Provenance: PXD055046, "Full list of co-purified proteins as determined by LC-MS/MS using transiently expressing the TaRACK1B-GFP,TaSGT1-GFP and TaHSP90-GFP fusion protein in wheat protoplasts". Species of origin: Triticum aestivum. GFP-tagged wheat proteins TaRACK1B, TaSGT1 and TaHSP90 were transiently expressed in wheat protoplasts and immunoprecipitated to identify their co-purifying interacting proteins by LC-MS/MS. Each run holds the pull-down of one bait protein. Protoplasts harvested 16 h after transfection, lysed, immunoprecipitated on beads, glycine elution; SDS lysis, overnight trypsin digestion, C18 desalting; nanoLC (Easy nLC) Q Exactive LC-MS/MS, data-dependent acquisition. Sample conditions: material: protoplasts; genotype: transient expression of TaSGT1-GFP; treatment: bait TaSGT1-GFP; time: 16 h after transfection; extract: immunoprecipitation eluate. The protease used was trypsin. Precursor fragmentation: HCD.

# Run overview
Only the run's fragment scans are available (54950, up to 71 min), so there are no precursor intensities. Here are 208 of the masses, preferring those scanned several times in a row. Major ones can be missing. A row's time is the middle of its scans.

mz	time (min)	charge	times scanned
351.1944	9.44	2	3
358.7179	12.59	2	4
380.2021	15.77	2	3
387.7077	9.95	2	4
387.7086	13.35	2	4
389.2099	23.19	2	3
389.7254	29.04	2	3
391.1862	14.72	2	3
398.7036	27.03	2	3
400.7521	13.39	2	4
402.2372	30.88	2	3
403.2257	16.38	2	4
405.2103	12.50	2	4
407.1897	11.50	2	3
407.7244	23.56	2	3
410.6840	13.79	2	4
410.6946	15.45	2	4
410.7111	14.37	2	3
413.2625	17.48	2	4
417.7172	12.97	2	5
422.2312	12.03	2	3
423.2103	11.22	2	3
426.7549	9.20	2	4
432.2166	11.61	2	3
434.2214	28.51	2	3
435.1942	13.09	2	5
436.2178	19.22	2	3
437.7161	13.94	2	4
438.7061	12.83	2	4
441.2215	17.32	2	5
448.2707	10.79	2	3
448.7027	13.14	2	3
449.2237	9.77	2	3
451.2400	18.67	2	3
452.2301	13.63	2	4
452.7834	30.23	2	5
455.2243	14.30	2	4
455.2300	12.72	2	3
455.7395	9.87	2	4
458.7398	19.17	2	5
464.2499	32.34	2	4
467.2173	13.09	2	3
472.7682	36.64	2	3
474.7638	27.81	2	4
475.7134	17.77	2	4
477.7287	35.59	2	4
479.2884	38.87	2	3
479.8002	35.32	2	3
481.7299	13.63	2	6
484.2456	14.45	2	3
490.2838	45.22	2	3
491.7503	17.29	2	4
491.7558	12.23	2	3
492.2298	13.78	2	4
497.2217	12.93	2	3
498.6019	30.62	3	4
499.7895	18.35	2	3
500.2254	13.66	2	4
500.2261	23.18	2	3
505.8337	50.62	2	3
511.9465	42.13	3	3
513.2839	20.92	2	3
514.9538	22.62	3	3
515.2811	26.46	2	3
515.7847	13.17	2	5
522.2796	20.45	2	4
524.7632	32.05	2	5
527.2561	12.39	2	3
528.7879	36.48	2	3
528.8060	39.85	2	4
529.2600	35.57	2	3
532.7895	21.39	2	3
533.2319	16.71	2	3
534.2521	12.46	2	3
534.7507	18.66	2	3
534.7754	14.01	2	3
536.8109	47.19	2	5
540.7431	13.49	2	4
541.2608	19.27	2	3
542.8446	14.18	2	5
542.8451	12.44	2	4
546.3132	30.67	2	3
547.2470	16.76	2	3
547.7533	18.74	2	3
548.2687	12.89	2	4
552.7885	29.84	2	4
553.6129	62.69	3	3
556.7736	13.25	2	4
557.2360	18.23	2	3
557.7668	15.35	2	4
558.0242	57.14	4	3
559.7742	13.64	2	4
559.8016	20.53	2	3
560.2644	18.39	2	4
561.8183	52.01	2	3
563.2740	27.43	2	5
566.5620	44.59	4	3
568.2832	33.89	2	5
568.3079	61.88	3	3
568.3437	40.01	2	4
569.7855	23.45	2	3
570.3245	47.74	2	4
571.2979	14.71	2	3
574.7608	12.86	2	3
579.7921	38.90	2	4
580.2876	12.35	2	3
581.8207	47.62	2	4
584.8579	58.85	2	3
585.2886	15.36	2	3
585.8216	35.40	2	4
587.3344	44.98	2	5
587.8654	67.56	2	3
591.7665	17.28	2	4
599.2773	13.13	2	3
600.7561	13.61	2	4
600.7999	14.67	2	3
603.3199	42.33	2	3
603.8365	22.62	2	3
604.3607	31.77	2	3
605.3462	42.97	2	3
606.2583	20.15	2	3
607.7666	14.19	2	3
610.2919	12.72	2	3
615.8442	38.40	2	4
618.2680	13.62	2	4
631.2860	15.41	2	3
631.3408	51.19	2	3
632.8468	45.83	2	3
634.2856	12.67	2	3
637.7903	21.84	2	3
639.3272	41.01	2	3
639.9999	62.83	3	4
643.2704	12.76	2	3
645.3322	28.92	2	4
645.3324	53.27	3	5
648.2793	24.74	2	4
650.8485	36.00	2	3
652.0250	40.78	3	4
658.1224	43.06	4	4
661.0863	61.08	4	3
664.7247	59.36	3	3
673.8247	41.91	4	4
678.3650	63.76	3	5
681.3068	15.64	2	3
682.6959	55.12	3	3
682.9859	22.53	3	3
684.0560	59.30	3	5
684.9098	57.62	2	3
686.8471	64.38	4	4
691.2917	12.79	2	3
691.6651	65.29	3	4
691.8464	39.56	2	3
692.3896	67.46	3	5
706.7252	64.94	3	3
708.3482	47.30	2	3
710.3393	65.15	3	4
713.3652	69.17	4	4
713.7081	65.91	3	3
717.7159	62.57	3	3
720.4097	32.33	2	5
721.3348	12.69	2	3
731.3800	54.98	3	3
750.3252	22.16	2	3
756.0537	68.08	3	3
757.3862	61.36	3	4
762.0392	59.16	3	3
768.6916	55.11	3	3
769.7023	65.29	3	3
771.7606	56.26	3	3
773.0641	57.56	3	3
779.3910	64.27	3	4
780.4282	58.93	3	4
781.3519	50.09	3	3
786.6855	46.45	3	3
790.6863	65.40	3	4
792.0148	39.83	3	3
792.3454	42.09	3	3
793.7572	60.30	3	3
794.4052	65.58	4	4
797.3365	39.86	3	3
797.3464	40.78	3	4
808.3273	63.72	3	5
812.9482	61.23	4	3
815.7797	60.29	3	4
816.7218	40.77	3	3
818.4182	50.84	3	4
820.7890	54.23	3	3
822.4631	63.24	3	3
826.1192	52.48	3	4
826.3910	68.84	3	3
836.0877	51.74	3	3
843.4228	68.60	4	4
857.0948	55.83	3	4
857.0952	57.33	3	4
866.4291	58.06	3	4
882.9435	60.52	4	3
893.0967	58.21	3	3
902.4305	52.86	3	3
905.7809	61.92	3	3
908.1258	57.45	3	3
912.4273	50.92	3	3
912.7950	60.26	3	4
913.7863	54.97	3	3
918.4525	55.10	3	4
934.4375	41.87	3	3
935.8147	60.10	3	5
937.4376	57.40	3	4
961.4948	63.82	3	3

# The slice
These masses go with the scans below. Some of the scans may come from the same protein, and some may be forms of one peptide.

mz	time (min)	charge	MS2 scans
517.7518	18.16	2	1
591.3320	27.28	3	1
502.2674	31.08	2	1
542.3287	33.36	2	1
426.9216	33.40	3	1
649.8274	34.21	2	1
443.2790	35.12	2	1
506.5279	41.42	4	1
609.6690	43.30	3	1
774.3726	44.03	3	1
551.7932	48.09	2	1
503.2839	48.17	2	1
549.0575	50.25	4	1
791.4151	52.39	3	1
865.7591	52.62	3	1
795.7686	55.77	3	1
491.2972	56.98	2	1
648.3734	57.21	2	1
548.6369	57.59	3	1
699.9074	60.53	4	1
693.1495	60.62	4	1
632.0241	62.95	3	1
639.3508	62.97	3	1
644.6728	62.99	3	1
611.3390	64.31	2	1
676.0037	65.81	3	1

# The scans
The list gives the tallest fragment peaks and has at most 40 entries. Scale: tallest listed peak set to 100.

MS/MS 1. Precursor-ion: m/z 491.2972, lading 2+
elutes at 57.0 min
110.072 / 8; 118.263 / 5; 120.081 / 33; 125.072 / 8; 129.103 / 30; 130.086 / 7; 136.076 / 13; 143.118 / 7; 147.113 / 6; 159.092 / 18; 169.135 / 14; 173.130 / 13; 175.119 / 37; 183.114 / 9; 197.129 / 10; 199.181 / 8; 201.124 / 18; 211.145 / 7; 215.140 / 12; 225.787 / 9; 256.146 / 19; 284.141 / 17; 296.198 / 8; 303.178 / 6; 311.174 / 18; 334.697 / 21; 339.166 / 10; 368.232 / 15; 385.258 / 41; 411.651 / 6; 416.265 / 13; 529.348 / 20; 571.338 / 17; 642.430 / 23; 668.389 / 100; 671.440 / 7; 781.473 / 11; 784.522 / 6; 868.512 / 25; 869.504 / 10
Best match: ISLPWPLR
P(correct): 0.95
Protein: RING-type E3 ubiquitin transferase (LOC123088667, A0A3B6I7R0)
Annotation: 175.119 is y1 | 385.258 is y3 | 571.338 is y4 | 668.389 is y5 | 334.697 is y5++ | 781.473 is y6 | 868.512 is y7 | 201.124 is b2 | 368.232 is y3-NH3 | 183.114 is b2-H2O | 296.198 is b3-H2O | 173.130 is a2 | 211.145 is internal LP | 256.146 is internal PW-CO | 284.141 is internal PW | 159.092 is Imm-W

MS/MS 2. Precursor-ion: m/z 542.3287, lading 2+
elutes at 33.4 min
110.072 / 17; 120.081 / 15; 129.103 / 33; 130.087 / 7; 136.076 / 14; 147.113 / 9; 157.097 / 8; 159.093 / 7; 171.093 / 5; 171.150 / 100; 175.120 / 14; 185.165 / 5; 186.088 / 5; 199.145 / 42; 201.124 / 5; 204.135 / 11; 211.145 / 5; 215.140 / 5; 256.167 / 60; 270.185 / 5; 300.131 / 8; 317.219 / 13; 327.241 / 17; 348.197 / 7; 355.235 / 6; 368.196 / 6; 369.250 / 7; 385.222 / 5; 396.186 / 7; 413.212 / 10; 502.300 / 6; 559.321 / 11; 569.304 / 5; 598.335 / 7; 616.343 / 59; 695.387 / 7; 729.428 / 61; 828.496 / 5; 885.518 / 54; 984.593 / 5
Best match: VVGVLGGGQLGK
P(correct): 0.99
Protein: phosphoribosylaminoimidazole carboxylase (LOC123069188, A0A9R1FIS5)
Annotation: 147.113 is y1 | 204.135 is y2 | 317.219 is y3 | 502.300 is y5 | 559.321 is y6 | 616.343 is y7 | 729.428 is y8 | 828.496 is y9 | 885.518 is y10 | 984.593 is y11 | 199.145 is b2 | 256.167 is b3 | 355.235 is b4 | 129.103 is y1-H2O | 130.087 is y1-NH3 | 171.150 is a2 | 327.241 is a4 | 157.097 is internal VG | 186.088 is internal GQ | 300.131 is internal GGGQ | 369.250 is internal VGVL

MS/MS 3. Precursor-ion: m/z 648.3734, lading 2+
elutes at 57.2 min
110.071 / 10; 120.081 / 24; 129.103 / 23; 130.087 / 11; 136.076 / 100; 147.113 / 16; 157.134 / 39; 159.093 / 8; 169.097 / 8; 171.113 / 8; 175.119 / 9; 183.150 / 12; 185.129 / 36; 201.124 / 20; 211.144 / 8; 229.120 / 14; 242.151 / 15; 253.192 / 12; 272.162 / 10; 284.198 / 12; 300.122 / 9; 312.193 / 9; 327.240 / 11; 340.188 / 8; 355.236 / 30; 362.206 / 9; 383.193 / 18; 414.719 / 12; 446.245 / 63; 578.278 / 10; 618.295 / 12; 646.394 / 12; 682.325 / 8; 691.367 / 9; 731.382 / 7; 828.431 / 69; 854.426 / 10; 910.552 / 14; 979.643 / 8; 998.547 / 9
Best match: AILGLPLGDPAMK
P(correct): 0.99
Protein: phosphoribosylaminoimidazole carboxylase (LOC123069188, A0A9R1FIS5)
Annotation: 147.113 is y1 | 446.245 is y4 | 618.295 is y6 | 731.382 is y7 | 828.431 is y8 | 414.719 is y8++ | 998.547 is y10 | 185.129 is b2 | 355.236 is b4 | 129.103 is y1-H2O | 130.087 is y1-NH3 | 157.134 is a2 | 327.240 is a4 | 169.097 is internal PA | 171.113 is internal LG | 183.150 is internal LP-CO | 211.144 is internal LP | 284.198 is internal ILG | 383.193 is internal PLGD
Likely co-fragmented peptide: DGYPSDPELIYLTDGASK [z=3] - 362.206 is y4 | 578.278 is y6 | 691.367 is y7 | 854.426 is y8

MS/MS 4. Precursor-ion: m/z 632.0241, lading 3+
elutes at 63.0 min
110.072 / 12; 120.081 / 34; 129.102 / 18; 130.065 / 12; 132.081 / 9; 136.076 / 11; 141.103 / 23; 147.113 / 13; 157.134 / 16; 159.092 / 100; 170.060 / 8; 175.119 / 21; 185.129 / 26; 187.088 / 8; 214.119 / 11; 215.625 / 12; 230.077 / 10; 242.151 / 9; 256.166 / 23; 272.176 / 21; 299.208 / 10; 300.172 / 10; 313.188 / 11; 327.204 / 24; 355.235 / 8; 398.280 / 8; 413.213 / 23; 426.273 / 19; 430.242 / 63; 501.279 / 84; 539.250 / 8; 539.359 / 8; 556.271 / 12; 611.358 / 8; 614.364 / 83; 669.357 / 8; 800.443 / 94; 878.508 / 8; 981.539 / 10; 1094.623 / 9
Best match: LAAAVLGGVDNIWIAPGTR
P(correct): 0.99
Protein: Fibrillarin (LOC123146227, A0A3B6QL73)
Annotation: 175.119 is y1 | 430.242 is y4 | 215.625 is y4++ | 501.279 is y5 | 614.364 is y6 | 800.443 is y7 | 185.129 is b2 | 256.166 is b3 | 327.204 is b4 | 426.273 is b5 | 539.359 is b6 | 981.539 is b11 | 1094.623 is b12 | 413.213 is y4-NH3 | 669.357 is y13-H2O++ | 157.134 is a2 | 299.208 is a4 | 398.280 is a5 | 214.119 is internal AAA | 230.077 is internal DN | 242.151 is internal AAV | 272.176 is internal IW-CO | 300.172 is internal IW | 313.188 is internal AAAV | 355.235 is internal AAVL | 159.092 is Imm-W

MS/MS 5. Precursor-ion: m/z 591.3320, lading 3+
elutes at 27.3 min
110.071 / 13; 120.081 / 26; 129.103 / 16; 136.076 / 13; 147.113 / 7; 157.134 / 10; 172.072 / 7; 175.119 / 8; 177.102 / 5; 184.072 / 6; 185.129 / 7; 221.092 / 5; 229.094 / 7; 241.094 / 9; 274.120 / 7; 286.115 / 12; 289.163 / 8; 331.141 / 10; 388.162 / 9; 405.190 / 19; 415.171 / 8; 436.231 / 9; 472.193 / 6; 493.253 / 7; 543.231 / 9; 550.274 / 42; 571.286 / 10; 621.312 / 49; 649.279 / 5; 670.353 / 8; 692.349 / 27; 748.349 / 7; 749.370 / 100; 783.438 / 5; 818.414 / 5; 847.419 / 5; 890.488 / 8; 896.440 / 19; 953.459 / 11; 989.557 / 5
Best match: LAAGAHVVGNVLVHESAK
P(correct): 0.90
Protein: mannose-1-phosphate guanylyltransferase (LOC123071405, A0A9R1FMH0)
Annotation: 147.113 is y1 | 571.286 is y5 | 670.353 is y6 | 783.438 is y7 | 185.129 is b2 | 890.488 is b10 | 989.557 is b11 | 129.103 is y1-H2O | 157.134 is a2 | 110.071 is Imm-H

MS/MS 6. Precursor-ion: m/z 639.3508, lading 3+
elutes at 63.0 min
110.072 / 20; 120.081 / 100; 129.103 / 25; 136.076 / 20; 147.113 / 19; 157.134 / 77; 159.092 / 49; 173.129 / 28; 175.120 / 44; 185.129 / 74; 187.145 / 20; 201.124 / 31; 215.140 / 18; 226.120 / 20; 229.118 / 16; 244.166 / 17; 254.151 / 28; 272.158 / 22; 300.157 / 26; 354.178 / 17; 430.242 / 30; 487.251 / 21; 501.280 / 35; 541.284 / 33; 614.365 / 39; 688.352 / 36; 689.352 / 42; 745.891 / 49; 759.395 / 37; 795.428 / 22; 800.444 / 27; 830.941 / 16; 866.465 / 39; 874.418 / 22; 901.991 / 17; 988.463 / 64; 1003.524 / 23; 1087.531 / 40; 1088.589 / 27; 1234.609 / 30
Against scan 4, this peptide measures about 21.98 Da heavier. The peaks in common include that scan's b2, y1, y4, y5, y6 and y7. Moved by the same mass: scan 4's b11 to 1003.524.
Best match: LAAAVLGGVDNIWIAPGTR and a sodium ion in place of a proton (+21.982 Da), position not fixed by the fragments
P(correct): 0.90
Protein: Fibrillarin (LOC123146227, A0A3B6QL73)
Annotation: 175.120 is y1 | 430.242 is y4 | 501.280 is y5 | 614.365 is y6 | 800.444 is y7 | 689.352 is y13++ | 745.891 is y14++ | 795.428 is y15++ | 830.941 is y16++ | 866.465 is y17++ | 901.991 is y18++ | 185.129 is b2 | 1003.524 is b11 | 157.134 is a2 | 226.120 is internal APG | 159.092 is Imm-W

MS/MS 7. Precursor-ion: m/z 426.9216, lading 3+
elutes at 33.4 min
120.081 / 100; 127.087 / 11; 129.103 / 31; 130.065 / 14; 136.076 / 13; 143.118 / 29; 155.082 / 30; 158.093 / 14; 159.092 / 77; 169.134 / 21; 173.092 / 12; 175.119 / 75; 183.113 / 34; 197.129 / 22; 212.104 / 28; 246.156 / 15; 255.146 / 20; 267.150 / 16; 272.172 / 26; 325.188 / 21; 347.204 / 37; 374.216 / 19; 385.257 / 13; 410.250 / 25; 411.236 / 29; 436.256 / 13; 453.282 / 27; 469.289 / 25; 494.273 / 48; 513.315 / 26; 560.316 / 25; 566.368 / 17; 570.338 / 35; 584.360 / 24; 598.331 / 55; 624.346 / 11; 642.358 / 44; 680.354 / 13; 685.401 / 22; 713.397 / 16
Best match: KLPNIAEQLPR
P(correct): 0.70
Alternatives: KLPNLAEQLPR (0.30)
These differ only by I and L, which have the same mass.
Protein: Protein kinase domain-containing protein (CFC21_036721, A0A9R1F986)
Annotation (top candidate): 175.119 is y1 | 272.172 is y2 | 385.257 is y3 | 513.315 is y4 | 642.358 is y5 | 713.397 is y6 | 453.282 is b4 | 566.368 is b5 | 158.093 is y1-NH3 | 255.146 is y2-NH3 | 624.346 is y5-H2O | 436.256 is b4-NH3 | 325.188 is internal LPN
Likely co-fragmented peptide: RLAAGEWFTAR [z=3] - 246.156 is y2 | 347.204 is y3 | 469.289 is b5 | 494.273 is y4 | 598.331 is b6 | 680.354 is y5

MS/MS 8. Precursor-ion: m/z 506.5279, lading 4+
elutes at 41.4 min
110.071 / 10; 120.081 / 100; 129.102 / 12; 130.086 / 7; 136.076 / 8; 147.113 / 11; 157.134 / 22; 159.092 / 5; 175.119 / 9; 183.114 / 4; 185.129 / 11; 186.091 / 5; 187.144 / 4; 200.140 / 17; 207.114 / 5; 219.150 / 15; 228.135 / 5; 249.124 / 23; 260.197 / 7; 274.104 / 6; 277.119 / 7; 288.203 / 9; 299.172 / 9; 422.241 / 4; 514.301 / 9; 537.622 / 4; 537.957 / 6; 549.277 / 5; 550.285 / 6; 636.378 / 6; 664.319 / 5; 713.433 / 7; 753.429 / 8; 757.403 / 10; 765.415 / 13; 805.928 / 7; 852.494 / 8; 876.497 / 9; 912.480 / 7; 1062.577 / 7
Best match: ALNIPGASVHWYAKPEIR as its M+1 isotope
P(correct): 0.99
Protein: phosphoribosylaminoimidazole carboxylase (LOC123069188, A0A9R1FIS5)
Annotation: 175.119 is y1 | 288.203 is y2 | 514.301 is y4 | 713.433 is y6 | 876.497 is y7 | 1062.577 is y8 | 757.403 is y13++ | 805.928 is y14++ | 537.622 is y14+++ | 185.129 is b2 | 299.172 is b3 | 157.134 is a2 | 549.277 is internal PGASVH | 110.071 is Imm-H | 136.076 is Imm-Y | 159.092 is Imm-W | 537.957 is y14+++ isotope | 550.285 is internal PGASVH isotope

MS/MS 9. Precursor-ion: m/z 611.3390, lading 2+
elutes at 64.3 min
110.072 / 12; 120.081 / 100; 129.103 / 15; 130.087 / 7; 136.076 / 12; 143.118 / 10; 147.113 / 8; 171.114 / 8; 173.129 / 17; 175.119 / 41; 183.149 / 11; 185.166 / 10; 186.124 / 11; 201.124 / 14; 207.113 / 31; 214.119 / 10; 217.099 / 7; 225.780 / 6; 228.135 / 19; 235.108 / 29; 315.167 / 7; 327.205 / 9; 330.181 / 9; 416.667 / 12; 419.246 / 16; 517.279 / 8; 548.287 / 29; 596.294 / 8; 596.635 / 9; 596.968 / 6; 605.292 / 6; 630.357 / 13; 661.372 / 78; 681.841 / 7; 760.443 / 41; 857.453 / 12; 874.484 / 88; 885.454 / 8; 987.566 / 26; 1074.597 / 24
Best match: FSINVLELMR
P(correct): 0.99
Protein: Signal recognition particle subunit SRP68 (LOC123120216, A0A3B6MNR2)
Annotation: 175.119 is y1 | 419.246 is y3 | 548.287 is y4 | 661.372 is y5 | 760.443 is y6 | 874.484 is y7 | 987.566 is y8 | 1074.597 is y9 | 235.108 is b2 | 857.453 is y7-NH3 | 217.099 is b2-H2O | 330.181 is b3-H2O | 207.113 is a2 | 173.129 is internal SI-CO | 186.124 is internal NV-CO | 201.124 is internal SI | 214.119 is internal NV | 228.135 is internal IN | 315.167 is internal SIN | 327.205 is internal INV | 120.081 is Imm-F

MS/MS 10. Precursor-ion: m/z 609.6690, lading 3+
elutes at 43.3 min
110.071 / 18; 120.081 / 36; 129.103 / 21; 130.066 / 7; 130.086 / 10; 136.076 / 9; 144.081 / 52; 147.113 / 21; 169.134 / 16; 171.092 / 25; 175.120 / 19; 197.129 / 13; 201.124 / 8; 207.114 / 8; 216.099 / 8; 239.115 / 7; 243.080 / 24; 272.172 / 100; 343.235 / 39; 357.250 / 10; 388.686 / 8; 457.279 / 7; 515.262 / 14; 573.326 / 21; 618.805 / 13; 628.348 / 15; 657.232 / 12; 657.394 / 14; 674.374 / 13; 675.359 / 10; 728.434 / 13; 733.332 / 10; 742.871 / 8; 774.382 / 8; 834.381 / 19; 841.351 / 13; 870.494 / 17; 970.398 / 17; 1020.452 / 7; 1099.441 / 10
Best match: HTIYIVTEPVTPLSEK
P(correct): 0.90
Protein: Protein kinase domain-containing protein (CFC21_036721, A0A9R1F986)
Annotation: 147.113 is y1 | 573.326 is y5 | 674.374 is y6 | 870.494 is y8 | 239.115 is b2 | 515.262 is b4 | 628.348 is b5 | 129.103 is y1-H2O | 130.086 is y1-NH3 | 110.071 is Imm-H | 136.076 is Imm-Y

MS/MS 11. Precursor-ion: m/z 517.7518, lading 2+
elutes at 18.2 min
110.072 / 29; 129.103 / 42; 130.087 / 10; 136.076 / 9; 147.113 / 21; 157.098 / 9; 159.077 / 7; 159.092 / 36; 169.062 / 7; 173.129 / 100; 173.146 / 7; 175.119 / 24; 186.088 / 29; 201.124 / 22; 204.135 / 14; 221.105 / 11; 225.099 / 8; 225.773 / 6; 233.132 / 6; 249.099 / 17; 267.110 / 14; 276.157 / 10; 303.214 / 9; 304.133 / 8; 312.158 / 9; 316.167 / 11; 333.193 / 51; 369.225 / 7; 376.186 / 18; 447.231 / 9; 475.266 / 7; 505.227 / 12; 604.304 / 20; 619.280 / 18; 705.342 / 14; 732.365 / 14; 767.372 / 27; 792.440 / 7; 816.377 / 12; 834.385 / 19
Best match: SIETVEGDGK
P(correct): 0.99
Protein: Bet v I/Major latex protein domain-containing protein (CAMPLR22A2D_LOCUS3304, A0A7H4LJA4)
Annotation: 147.113 is y1 | 204.135 is y2 | 376.186 is y4 | 505.227 is y5 | 705.342 is y7 | 834.385 is y8 | 201.124 is b2 | 129.103 is y1-H2O | 130.087 is y1-NH3 | 816.377 is y8-H2O | 312.158 is b3-H2O | 173.129 is a2

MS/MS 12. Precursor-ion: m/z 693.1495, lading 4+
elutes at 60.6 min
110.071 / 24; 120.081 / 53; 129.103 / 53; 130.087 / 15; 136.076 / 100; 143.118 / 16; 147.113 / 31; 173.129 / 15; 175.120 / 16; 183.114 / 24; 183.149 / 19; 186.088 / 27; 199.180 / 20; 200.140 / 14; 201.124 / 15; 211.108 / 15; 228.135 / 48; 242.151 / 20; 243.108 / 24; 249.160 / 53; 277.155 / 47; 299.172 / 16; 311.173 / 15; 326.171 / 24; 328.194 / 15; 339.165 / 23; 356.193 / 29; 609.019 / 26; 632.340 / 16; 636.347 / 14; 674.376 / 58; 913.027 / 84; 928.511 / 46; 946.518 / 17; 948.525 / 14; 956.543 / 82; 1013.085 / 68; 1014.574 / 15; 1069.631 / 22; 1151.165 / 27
Best match: INAGIYLLSPSVLDRIELKPTSIEK
P(correct): 0.90
Protein: a variant or close relative of mannose-1-phosphate guanylyltransferase (LOC123071405, A0A9R1FMH0)
Annotation: 147.113 is y1 | 674.376 is y6 | 913.027 is y16++ | 609.019 is y16+++ | 956.543 is y17++ | 1013.085 is y18++ | 1069.631 is y19++ | 1151.165 is y20++ | 228.135 is b2 | 299.172 is b3 | 356.193 is b4 | 632.340 is b6 | 129.103 is y1-H2O | 130.087 is y1-NH3 | 211.108 is b2-NH3 | 339.165 is b4-NH3 | 928.511 is b9-NH3 | 200.140 is a2 | 173.129 is internal LS-CO | 183.114 is internal LS-H2O | 186.088 is internal NA | 201.124 is internal LS | 242.151 is internal AGI | 243.108 is internal NAG | 249.160 is internal IY-CO | 277.155 is internal IY | 136.076 is Imm-Y

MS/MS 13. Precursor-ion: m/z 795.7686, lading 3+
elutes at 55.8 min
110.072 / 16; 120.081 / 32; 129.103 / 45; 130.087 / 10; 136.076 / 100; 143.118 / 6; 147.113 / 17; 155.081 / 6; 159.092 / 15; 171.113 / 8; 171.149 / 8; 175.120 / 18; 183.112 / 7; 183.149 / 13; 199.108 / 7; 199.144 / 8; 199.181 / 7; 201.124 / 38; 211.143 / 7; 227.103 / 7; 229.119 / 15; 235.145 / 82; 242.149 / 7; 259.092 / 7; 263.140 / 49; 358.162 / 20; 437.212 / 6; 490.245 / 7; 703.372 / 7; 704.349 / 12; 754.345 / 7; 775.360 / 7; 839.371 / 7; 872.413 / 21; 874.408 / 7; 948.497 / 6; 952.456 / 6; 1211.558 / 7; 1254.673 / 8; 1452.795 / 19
Best match: unassigned

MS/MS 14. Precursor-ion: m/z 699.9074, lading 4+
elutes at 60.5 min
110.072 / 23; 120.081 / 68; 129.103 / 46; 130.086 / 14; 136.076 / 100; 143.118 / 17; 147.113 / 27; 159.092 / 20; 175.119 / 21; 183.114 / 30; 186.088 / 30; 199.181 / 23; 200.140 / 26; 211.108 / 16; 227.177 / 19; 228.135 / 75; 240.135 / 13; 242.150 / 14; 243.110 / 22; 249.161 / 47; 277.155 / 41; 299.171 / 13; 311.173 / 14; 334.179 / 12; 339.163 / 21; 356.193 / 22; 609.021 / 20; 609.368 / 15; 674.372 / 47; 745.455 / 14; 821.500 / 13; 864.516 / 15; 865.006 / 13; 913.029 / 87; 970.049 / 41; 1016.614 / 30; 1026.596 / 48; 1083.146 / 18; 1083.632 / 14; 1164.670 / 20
Best match: INAGIYLLNPSVLDRIELKPTSIEK
P(correct): 0.90
Protein: mannose-1-phosphate guanylyltransferase (LOC123071405, A0A9R1FMH0)
Annotation: 147.113 is y1 | 674.372 is y6 | 913.029 is y16++ | 609.021 is y16+++ | 970.049 is y17++ | 1026.596 is y18++ | 1083.146 is y19++ | 1164.670 is y20++ | 228.135 is b2 | 299.171 is b3 | 356.193 is b4 | 129.103 is y1-H2O | 130.086 is y1-NH3 | 211.108 is b2-NH3 | 339.163 is b4-NH3 | 200.140 is a2 | 186.088 is internal NA | 199.181 is internal LL-CO | 227.177 is internal LL | 242.150 is internal AGI | 243.110 is internal NAG | 249.161 is internal IY-CO | 277.155 is internal IY | 334.179 is internal GIY | 136.076 is Imm-Y

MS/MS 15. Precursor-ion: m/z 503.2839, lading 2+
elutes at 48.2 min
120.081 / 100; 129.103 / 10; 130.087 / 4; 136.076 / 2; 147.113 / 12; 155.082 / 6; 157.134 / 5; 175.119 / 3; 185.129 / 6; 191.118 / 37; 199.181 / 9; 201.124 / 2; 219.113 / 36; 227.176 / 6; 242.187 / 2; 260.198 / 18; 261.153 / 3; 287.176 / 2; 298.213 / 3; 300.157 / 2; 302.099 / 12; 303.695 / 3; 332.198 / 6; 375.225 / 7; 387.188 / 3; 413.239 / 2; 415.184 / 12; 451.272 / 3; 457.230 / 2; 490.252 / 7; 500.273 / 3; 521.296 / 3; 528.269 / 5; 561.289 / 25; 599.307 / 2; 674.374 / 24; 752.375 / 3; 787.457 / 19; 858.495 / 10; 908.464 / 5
Best match: FALLADDLK
P(correct): 0.99
Protein: Glutaredoxin-dependent peroxiredoxin (CFC21_041970, A0A9R1FJW6)
Annotation: 147.113 is y1 | 260.198 is y2 | 375.225 is y3 | 490.252 is y4 | 561.289 is y5 | 674.374 is y6 | 787.457 is y7 | 858.495 is y8 | 219.113 is b2 | 332.198 is b3 | 129.103 is y1-H2O | 130.087 is y1-NH3 | 242.187 is y2-H2O | 191.118 is a2 | 157.134 is internal AL-CO | 185.129 is internal AL | 199.181 is internal LL-CO | 227.176 is internal LL | 298.213 is internal ALL | 300.157 is internal LAD | 302.099 is internal ADD | 413.239 is internal LLAD | 415.184 is internal LADD | 120.081 is Imm-F

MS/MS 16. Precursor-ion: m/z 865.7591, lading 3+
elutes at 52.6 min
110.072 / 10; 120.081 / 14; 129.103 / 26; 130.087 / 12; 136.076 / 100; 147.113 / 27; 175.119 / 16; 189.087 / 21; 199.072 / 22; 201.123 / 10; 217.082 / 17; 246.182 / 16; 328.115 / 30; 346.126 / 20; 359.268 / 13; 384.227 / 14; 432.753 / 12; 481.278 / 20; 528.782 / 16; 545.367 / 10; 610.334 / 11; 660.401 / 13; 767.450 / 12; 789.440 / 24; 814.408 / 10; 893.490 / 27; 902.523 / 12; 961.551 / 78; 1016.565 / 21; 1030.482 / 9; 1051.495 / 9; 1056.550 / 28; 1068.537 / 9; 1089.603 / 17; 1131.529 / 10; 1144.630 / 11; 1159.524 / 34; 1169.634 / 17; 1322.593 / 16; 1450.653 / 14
Best match: DTELSDRVNEYQQNLEDSVLVK as its M+1 isotope
P(correct): 0.99
Protein: phosphoribosylaminoimidazole carboxylase (LOC123069188, A0A9R1FIS5)
Annotation: 147.113 is y1 | 246.182 is y2 | 359.268 is y3 | 545.367 is y5 | 660.401 is y6 | 789.440 is y7 | 902.523 is y8 | 1016.565 is y9 | 1144.630 is y10 | 1068.537 is y18++ | 217.082 is b2 | 346.126 is b3 | 1030.482 is b9 | 1159.524 is b10 | 1322.593 is b11 | 1450.653 is b12 | 129.103 is y1-H2O | 130.087 is y1-NH3 | 199.072 is b2-H2O | 328.115 is b3-H2O | 189.087 is a2 | 1131.529 is a10 | 201.123 is internal LS | 136.076 is Imm-Y

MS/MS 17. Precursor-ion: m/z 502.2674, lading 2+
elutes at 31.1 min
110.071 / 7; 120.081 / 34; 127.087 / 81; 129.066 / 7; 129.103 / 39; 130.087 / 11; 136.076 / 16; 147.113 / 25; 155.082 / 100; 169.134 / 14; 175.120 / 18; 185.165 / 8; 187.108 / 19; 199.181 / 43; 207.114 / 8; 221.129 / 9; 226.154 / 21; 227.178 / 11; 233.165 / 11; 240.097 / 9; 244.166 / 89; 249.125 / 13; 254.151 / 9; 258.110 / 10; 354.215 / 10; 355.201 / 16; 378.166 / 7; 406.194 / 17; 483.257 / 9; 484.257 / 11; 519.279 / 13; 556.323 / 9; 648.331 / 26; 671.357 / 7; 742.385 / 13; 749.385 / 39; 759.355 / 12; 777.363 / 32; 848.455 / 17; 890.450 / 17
Best match: LLEELGSDK
P(correct): 0.99
Protein: phosphoribosylaminoimidazole carboxylase (LOC123069188, A0A9R1FIS5)
Annotation: 147.113 is y1 | 406.194 is y4 | 519.279 is y5 | 648.331 is y6 | 777.363 is y7 | 890.450 is y8 | 227.178 is b2 | 129.103 is y1-H2O | 130.087 is y1-NH3 | 759.355 is y7-H2O | 199.181 is a2

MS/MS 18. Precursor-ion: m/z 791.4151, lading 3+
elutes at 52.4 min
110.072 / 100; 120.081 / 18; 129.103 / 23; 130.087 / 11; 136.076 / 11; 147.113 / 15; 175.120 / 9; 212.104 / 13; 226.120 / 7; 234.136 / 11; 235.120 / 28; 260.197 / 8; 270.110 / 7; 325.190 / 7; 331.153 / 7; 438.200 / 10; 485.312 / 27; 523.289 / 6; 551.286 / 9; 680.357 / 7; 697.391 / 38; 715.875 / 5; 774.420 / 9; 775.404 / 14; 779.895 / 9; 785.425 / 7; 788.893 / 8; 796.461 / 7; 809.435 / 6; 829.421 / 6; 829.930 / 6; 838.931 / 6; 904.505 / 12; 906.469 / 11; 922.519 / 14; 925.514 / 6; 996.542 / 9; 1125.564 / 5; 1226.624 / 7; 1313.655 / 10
Best match: HPNILSFLHSTEAEVPDGPAIK
P(correct): 0.99
Protein: Protein kinase domain-containing protein (CFC21_036721, A0A9R1F986)
Annotation: 147.113 is y1 | 260.197 is y2 | 485.312 is y5 | 697.391 is y7 | 796.461 is y8 | 925.514 is y9 | 996.542 is y10 | 1226.624 is y12 | 1313.655 is y13 | 235.120 is b2 | 809.435 is b7 | 922.519 is b8 | 788.893 is b14++ | 129.103 is y1-H2O | 130.087 is y1-NH3 | 680.357 is y7-NH3 | 331.153 is b3-H2O | 904.505 is b8-H2O | 779.895 is b14-H2O++ | 829.421 is b15-H2O++ | 212.104 is internal PN | 226.120 is internal GPA | 270.110 is internal PDG | 325.190 is internal PNI | 438.200 is internal PDGPA | 551.286 is internal PDGPAI | 110.072 is Imm-H | 120.081 is Imm-F | 829.930 is b15-H2O++ isotope

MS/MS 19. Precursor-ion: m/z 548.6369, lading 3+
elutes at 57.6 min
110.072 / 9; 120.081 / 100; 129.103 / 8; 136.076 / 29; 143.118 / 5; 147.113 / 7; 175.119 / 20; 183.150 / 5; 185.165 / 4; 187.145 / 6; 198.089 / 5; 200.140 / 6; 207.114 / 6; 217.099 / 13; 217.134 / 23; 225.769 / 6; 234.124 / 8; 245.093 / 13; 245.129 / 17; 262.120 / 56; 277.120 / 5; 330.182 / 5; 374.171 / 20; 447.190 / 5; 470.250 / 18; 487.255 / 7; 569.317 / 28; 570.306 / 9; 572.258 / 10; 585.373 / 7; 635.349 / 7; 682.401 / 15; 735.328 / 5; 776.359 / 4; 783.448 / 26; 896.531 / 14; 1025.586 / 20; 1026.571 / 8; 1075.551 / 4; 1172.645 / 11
Best match: FNIPFELTIVSAHR
P(correct): 0.99
Protein: phosphoribosylaminoimidazole carboxylase (LOC123069188, A0A9R1FIS5)
Annotation: 175.119 is y1 | 470.250 is y4 | 569.317 is y5 | 682.401 is y6 | 783.448 is y7 | 896.531 is y8 | 1025.586 is y9 | 1172.645 is y10 | 635.349 is y11++ | 262.120 is b2 | 245.093 is b2-NH3 | 234.124 is a2 | 217.134 is internal PF-CO | 245.129 is internal PF | 277.120 is internal FE | 374.171 is internal PFE | 487.255 is internal IPFE | 110.072 is Imm-H | 120.081 is Imm-F

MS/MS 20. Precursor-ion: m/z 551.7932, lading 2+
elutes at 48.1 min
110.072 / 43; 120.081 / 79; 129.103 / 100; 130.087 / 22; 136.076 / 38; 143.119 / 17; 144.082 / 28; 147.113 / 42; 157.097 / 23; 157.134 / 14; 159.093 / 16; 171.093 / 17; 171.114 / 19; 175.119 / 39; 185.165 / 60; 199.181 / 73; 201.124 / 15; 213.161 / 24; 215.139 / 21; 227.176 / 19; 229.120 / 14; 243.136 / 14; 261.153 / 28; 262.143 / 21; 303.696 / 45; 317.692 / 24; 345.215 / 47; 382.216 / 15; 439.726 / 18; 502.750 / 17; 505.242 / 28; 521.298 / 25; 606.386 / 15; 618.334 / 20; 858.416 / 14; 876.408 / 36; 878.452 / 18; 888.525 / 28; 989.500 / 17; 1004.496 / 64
Best match: LLEELGWDK
P(correct): 0.99
Protein: a variant or close relative of phosphoribosylaminoimidazole carboxylase (LOC123069188, A0A9R1FIS5)
Annotation: 147.113 is y1 | 262.143 is y2 | 505.242 is y4 | 618.334 is y5 | 876.408 is y7 | 989.500 is y8 | 227.176 is b2 | 129.103 is y1-H2O | 130.087 is y1-NH3 | 199.181 is a2 | 159.093 is Imm-W

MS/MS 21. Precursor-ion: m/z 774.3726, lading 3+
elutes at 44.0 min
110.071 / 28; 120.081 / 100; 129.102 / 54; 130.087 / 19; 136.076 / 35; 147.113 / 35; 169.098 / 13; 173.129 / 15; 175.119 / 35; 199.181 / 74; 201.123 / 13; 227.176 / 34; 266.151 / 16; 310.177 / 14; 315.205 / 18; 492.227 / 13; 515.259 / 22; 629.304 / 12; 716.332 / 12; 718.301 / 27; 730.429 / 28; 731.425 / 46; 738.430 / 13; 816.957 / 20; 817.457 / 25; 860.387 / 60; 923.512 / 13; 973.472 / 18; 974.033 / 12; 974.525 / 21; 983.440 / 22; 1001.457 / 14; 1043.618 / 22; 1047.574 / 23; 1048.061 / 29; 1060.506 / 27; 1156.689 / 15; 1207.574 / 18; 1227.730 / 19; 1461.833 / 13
Best match: GASKDDGSPVSIFSLSGSNPQDR
P(correct): 0.90
Protein: Protein kinase domain-containing protein (CFC21_036721, A0A9R1F986)
Annotation: 175.119 is y1 | 515.259 is y4 | 629.304 is y5 | 716.332 is y6 | 860.387 is y8 | 973.472 is y9 | 1060.506 is y10 | 1207.574 is y11 | 718.301 is b8 | 1001.457 is b11 | 983.440 is b11-H2O | 492.227 is b11-H2O++ | 120.081 is Imm-F
Likely co-fragmented peptide: IIFTNVGNPHALGQKPLTFPR [z=3] - 227.176 is b2 | 730.429 is y6 | 1156.689 is y10 | 1227.730 is y11 | 1461.833 is y13

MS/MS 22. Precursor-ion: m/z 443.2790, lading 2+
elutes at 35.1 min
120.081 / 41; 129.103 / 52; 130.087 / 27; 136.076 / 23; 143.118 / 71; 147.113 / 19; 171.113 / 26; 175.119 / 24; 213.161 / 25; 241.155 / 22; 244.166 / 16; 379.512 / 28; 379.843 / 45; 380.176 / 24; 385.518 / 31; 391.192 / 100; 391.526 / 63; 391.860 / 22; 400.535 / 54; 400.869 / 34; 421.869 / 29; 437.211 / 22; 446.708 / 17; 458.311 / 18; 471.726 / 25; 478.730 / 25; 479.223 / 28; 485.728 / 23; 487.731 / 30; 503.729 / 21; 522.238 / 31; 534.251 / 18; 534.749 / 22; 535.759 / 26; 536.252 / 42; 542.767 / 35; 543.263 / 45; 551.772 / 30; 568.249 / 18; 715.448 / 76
Best match: AVSAVLGLR
P(correct): 0.30
Alternatives: something else (0.70)
Protein: Signal recognition particle subunit SRP68 (LOC123120216, A0A3B6MNR2), if the peptide is right
Annotation: 175.119 is y1 | 458.311 is y4 | 715.448 is y7 | 171.113 is b2 | 143.118 is a2

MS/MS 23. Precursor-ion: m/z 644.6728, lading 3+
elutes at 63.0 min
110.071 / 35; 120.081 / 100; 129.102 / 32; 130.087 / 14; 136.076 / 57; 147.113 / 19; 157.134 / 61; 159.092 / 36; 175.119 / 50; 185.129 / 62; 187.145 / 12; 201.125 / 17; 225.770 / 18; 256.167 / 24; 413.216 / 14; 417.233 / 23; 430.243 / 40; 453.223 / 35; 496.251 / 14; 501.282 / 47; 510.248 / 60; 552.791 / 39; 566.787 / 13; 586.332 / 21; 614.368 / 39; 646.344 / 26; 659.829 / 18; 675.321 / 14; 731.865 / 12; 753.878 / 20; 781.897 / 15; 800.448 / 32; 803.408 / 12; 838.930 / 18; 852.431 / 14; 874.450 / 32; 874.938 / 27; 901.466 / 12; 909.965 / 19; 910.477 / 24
Compared with scan 4, the neutral mass is about 37.95 Da heavier. Shared peaks include scan 4's b2, b3, y1, y4, y5, y6 and y7.
Best match: LAAAVLGGVDNIWIAPGTR and a potassium ion in place of a proton (+37.956 Da), position not fixed by the fragments
P(correct): 0.90
Protein: Fibrillarin (LOC123146227, A0A3B6QL73)
Annotation: 175.119 is y1 | 430.243 is y4 | 501.282 is y5 | 614.368 is y6 | 800.448 is y7 | 753.878 is y14++ | 803.408 is y15++ | 838.930 is y16++ | 874.450 is y17++ | 909.965 is y18++ | 185.129 is b2 | 256.167 is b3 | 413.216 is y4-NH3 | 659.829 is y12-H2O++ | 901.466 is y18-NH3++ | 157.134 is a2 | 159.092 is Imm-W

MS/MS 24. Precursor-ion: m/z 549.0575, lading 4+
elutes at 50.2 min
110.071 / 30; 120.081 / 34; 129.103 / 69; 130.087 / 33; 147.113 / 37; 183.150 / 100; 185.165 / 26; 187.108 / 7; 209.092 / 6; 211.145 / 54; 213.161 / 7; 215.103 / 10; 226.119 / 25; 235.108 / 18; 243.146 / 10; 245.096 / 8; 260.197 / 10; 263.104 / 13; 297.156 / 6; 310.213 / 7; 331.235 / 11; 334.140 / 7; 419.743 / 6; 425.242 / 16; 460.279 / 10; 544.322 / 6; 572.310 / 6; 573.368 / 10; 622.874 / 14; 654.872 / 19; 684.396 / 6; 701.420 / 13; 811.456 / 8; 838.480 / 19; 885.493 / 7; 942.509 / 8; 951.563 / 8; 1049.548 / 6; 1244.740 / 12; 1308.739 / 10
Best match: PLVDFANKPM[Oxidation]ILHQIEALK
P(correct): 0.90
Alternatives: PLVDFANKP[Oxidation]MILHQIEALK (0.05)
The doubt is over which residue is modified.
Protein: mannose-1-phosphate guanylyltransferase (LOC123071405, A0A9R1FMH0)
Annotation (top candidate): 147.113 is y1 | 260.197 is y2 | 331.235 is y3 | 460.279 is y4 | 573.368 is y5 | 701.420 is y6 | 838.480 is y7 | 419.743 is y7++ | 951.563 is y8 | 1308.739 is y11 | 654.872 is y11++ | 811.456 is y14++ | 942.509 is y16++ | 211.145 is b2 | 310.213 is b3 | 425.242 is b4 | 572.310 is b5 | 885.493 is b8 | 129.103 is y1-H2O | 130.087 is y1-NH3 | 684.396 is y6-NH3 | 1244.740 is y11-CH4SO | 622.874 is y11-CH4SO++ | 183.150 is a2 | 185.165 is internal LV-CO | 187.108 is internal VD-CO | 213.161 is internal LV | 215.103 is internal VD | 235.108 is internal DF-CO | 243.146 is internal NK | 245.096 is internal PM[Oxidation] | 263.104 is internal DF | 334.140 is internal DFA | 110.071 is Imm-H | 120.081 is Imm-F

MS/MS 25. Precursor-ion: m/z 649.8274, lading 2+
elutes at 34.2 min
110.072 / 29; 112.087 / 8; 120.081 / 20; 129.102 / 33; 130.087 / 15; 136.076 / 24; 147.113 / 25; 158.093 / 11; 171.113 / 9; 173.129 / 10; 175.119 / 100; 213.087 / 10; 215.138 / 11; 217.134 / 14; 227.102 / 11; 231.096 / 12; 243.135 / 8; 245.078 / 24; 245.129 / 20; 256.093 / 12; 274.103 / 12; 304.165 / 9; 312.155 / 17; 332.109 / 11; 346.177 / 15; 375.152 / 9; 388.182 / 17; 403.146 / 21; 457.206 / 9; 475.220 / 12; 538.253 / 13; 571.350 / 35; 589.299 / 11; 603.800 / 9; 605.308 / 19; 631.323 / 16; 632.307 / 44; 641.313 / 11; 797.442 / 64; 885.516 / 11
Best match: ASDEVPEPDVIK
P(correct): 0.90
Protein: Bet v I/Major latex protein domain-containing protein (CAMPLR22A2D_LOCUS3304, A0A7H4LJA4)
Annotation: 147.113 is y1 | 571.350 is y5 | 797.442 is y7 | 274.103 is b3 | 403.146 is b4 | 129.102 is y1-H2O | 130.087 is y1-NH3 | 605.308 is y11-H2O++ | 256.093 is b3-H2O | 375.152 is a4 | 641.313 is precursor-NH3++ | 312.155 is internal PDV | 332.109 is internal SDE | 538.253 is internal PEPDV

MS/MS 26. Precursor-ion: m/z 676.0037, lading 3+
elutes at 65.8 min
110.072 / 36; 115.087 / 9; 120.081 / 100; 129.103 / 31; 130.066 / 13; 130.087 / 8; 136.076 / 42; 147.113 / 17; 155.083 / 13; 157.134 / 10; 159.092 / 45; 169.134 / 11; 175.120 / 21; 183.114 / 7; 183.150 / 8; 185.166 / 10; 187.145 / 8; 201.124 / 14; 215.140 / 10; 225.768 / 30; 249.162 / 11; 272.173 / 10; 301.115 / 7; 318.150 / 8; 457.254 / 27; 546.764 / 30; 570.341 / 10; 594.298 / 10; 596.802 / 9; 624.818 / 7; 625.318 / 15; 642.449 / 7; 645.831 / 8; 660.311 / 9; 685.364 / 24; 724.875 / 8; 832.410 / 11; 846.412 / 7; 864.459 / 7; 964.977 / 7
Best match: LYAM[Oxidation]VLPGFWM[Oxidation]DIGQPR
P(correct): 0.90
Protein: mannose-1-phosphate guanylyltransferase (LOC123071405, A0A9R1FMH0)
Annotation: 175.120 is y1 | 272.173 is y2 | 457.254 is y4 | 570.341 is y5 | 685.364 is y6 | 832.410 is y7 | 660.311 is y11++ | 594.298 is b5 | 249.162 is a2 | 155.083 is internal PG | 318.150 is internal AM[Oxidation]V | 120.081 is Imm-F | 136.076 is Imm-Y | 159.092 is Imm-W

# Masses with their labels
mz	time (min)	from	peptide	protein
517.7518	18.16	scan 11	SIETVEGDGK	Bet v I/Major latex protein domain-containing protein (A0A7H4LJA4)
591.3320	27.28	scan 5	LAAGAHVVGNVLVHESAK	mannose-1-phosphate guanylyltransferase (A0A9R1FMH0)
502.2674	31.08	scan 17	LLEELGSDK	phosphoribosylaminoimidazole carboxylase (A0A9R1FIS5)
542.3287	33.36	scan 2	VVGVLGGGQLGK	phosphoribosylaminoimidazole carboxylase (A0A9R1FIS5)
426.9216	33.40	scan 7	KLPNIAEQLPR (I or L uncertain)	Protein kinase domain-containing protein (A0A9R1F986)
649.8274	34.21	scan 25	ASDEVPEPDVIK	Bet v I/Major latex protein domain-containing protein (A0A7H4LJA4)
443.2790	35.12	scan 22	AVSAVLGLR (only a guess)	Signal recognition particle subunit SRP68 (A0A3B6MNR2), if the peptide is right
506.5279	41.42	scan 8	ALNIPGASVHWYAKPEIR as its M+1 isotope	phosphoribosylaminoimidazole carboxylase (A0A9R1FIS5)
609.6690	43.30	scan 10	HTIYIVTEPVTPLSEK	Protein kinase domain-containing protein (A0A9R1F986)
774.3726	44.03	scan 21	GASKDDGSPVSIFSLSGSNPQDR	Protein kinase domain-containing protein (A0A9R1F986)
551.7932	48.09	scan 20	LLEELGWDK	a variant or close relative of phosphoribosylaminoimidazole carboxylase (A0A9R1FIS5)
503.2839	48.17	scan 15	FALLADDLK	Glutaredoxin-dependent peroxiredoxin (A0A9R1FJW6)
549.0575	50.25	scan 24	PLVDFANKPM[Oxidation]ILHQIEALK (site uncertain)	mannose-1-phosphate guanylyltransferase (A0A9R1FMH0)
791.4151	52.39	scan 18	HPNILSFLHSTEAEVPDGPAIK	Protein kinase domain-containing protein (A0A9R1F986)
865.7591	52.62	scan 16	DTELSDRVNEYQQNLEDSVLVK as its M+1 isotope	phosphoribosylaminoimidazole carboxylase (A0A9R1FIS5)
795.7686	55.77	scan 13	not assigned	-
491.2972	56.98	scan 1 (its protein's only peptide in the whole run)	ISLPWPLR	RING-type E3 ubiquitin transferase (A0A3B6I7R0) (rests on one peptide)
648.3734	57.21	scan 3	AILGLPLGDPAMK	phosphoribosylaminoimidazole carboxylase (A0A9R1FIS5)
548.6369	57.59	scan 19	FNIPFELTIVSAHR	phosphoribosylaminoimidazole carboxylase (A0A9R1FIS5)
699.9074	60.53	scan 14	INAGIYLLNPSVLDRIELKPTSIEK	mannose-1-phosphate guanylyltransferase (A0A9R1FMH0)
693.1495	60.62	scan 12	INAGIYLLSPSVLDRIELKPTSIEK	a variant or close relative of mannose-1-phosphate guanylyltransferase (A0A9R1FMH0)
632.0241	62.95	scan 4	LAAAVLGGVDNIWIAPGTR	Fibrillarin (A0A3B6QL73)
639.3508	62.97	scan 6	LAAAVLGGVDNIWIAPGTR + a sodium ion in place of a proton (+21.982 Da) (site open)	Fibrillarin (A0A3B6QL73)
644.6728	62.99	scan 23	LAAAVLGGVDNIWIAPGTR and a potassium ion in place of a proton (+37.956 Da), position not fixed by the fragments	Fibrillarin (A0A3B6QL73)
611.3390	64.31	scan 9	FSINVLELMR	Signal recognition particle subunit SRP68 (A0A3B6MNR2)
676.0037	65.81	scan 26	LYAM[Oxidation]VLPGFWM[Oxidation]DIGQPR	mannose-1-phosphate guanylyltransferase (A0A9R1FMH0)

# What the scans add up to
- Scans 2, 3, 8, 16, 17, 19 and 20: 7 peptides of phosphoribosylaminoimidazole carboxylase (LOC123069188, A0A9R1FIS5) or of its close relatives.
- Scans 5, 12, 14, 24 and 26: 5 peptides of mannose-1-phosphate guanylyltransferase (LOC123071405, A0A9R1FMH0) or of its close relatives.
- Scans 7, 10, 18 and 21: 4 peptides of Protein kinase domain-containing protein (CFC21_036721, A0A9R1F986). These scans cover residues 138-160, 177-214 and 411-421 of its 923 residues.
- Scans 11 and 25: 2 peptides of Bet v I/Major latex protein domain-containing protein (CAMPLR22A2D_LOCUS3304, A0A7H4LJA4). These scans cover residues 74-83 and 160-171 of its 188 residues.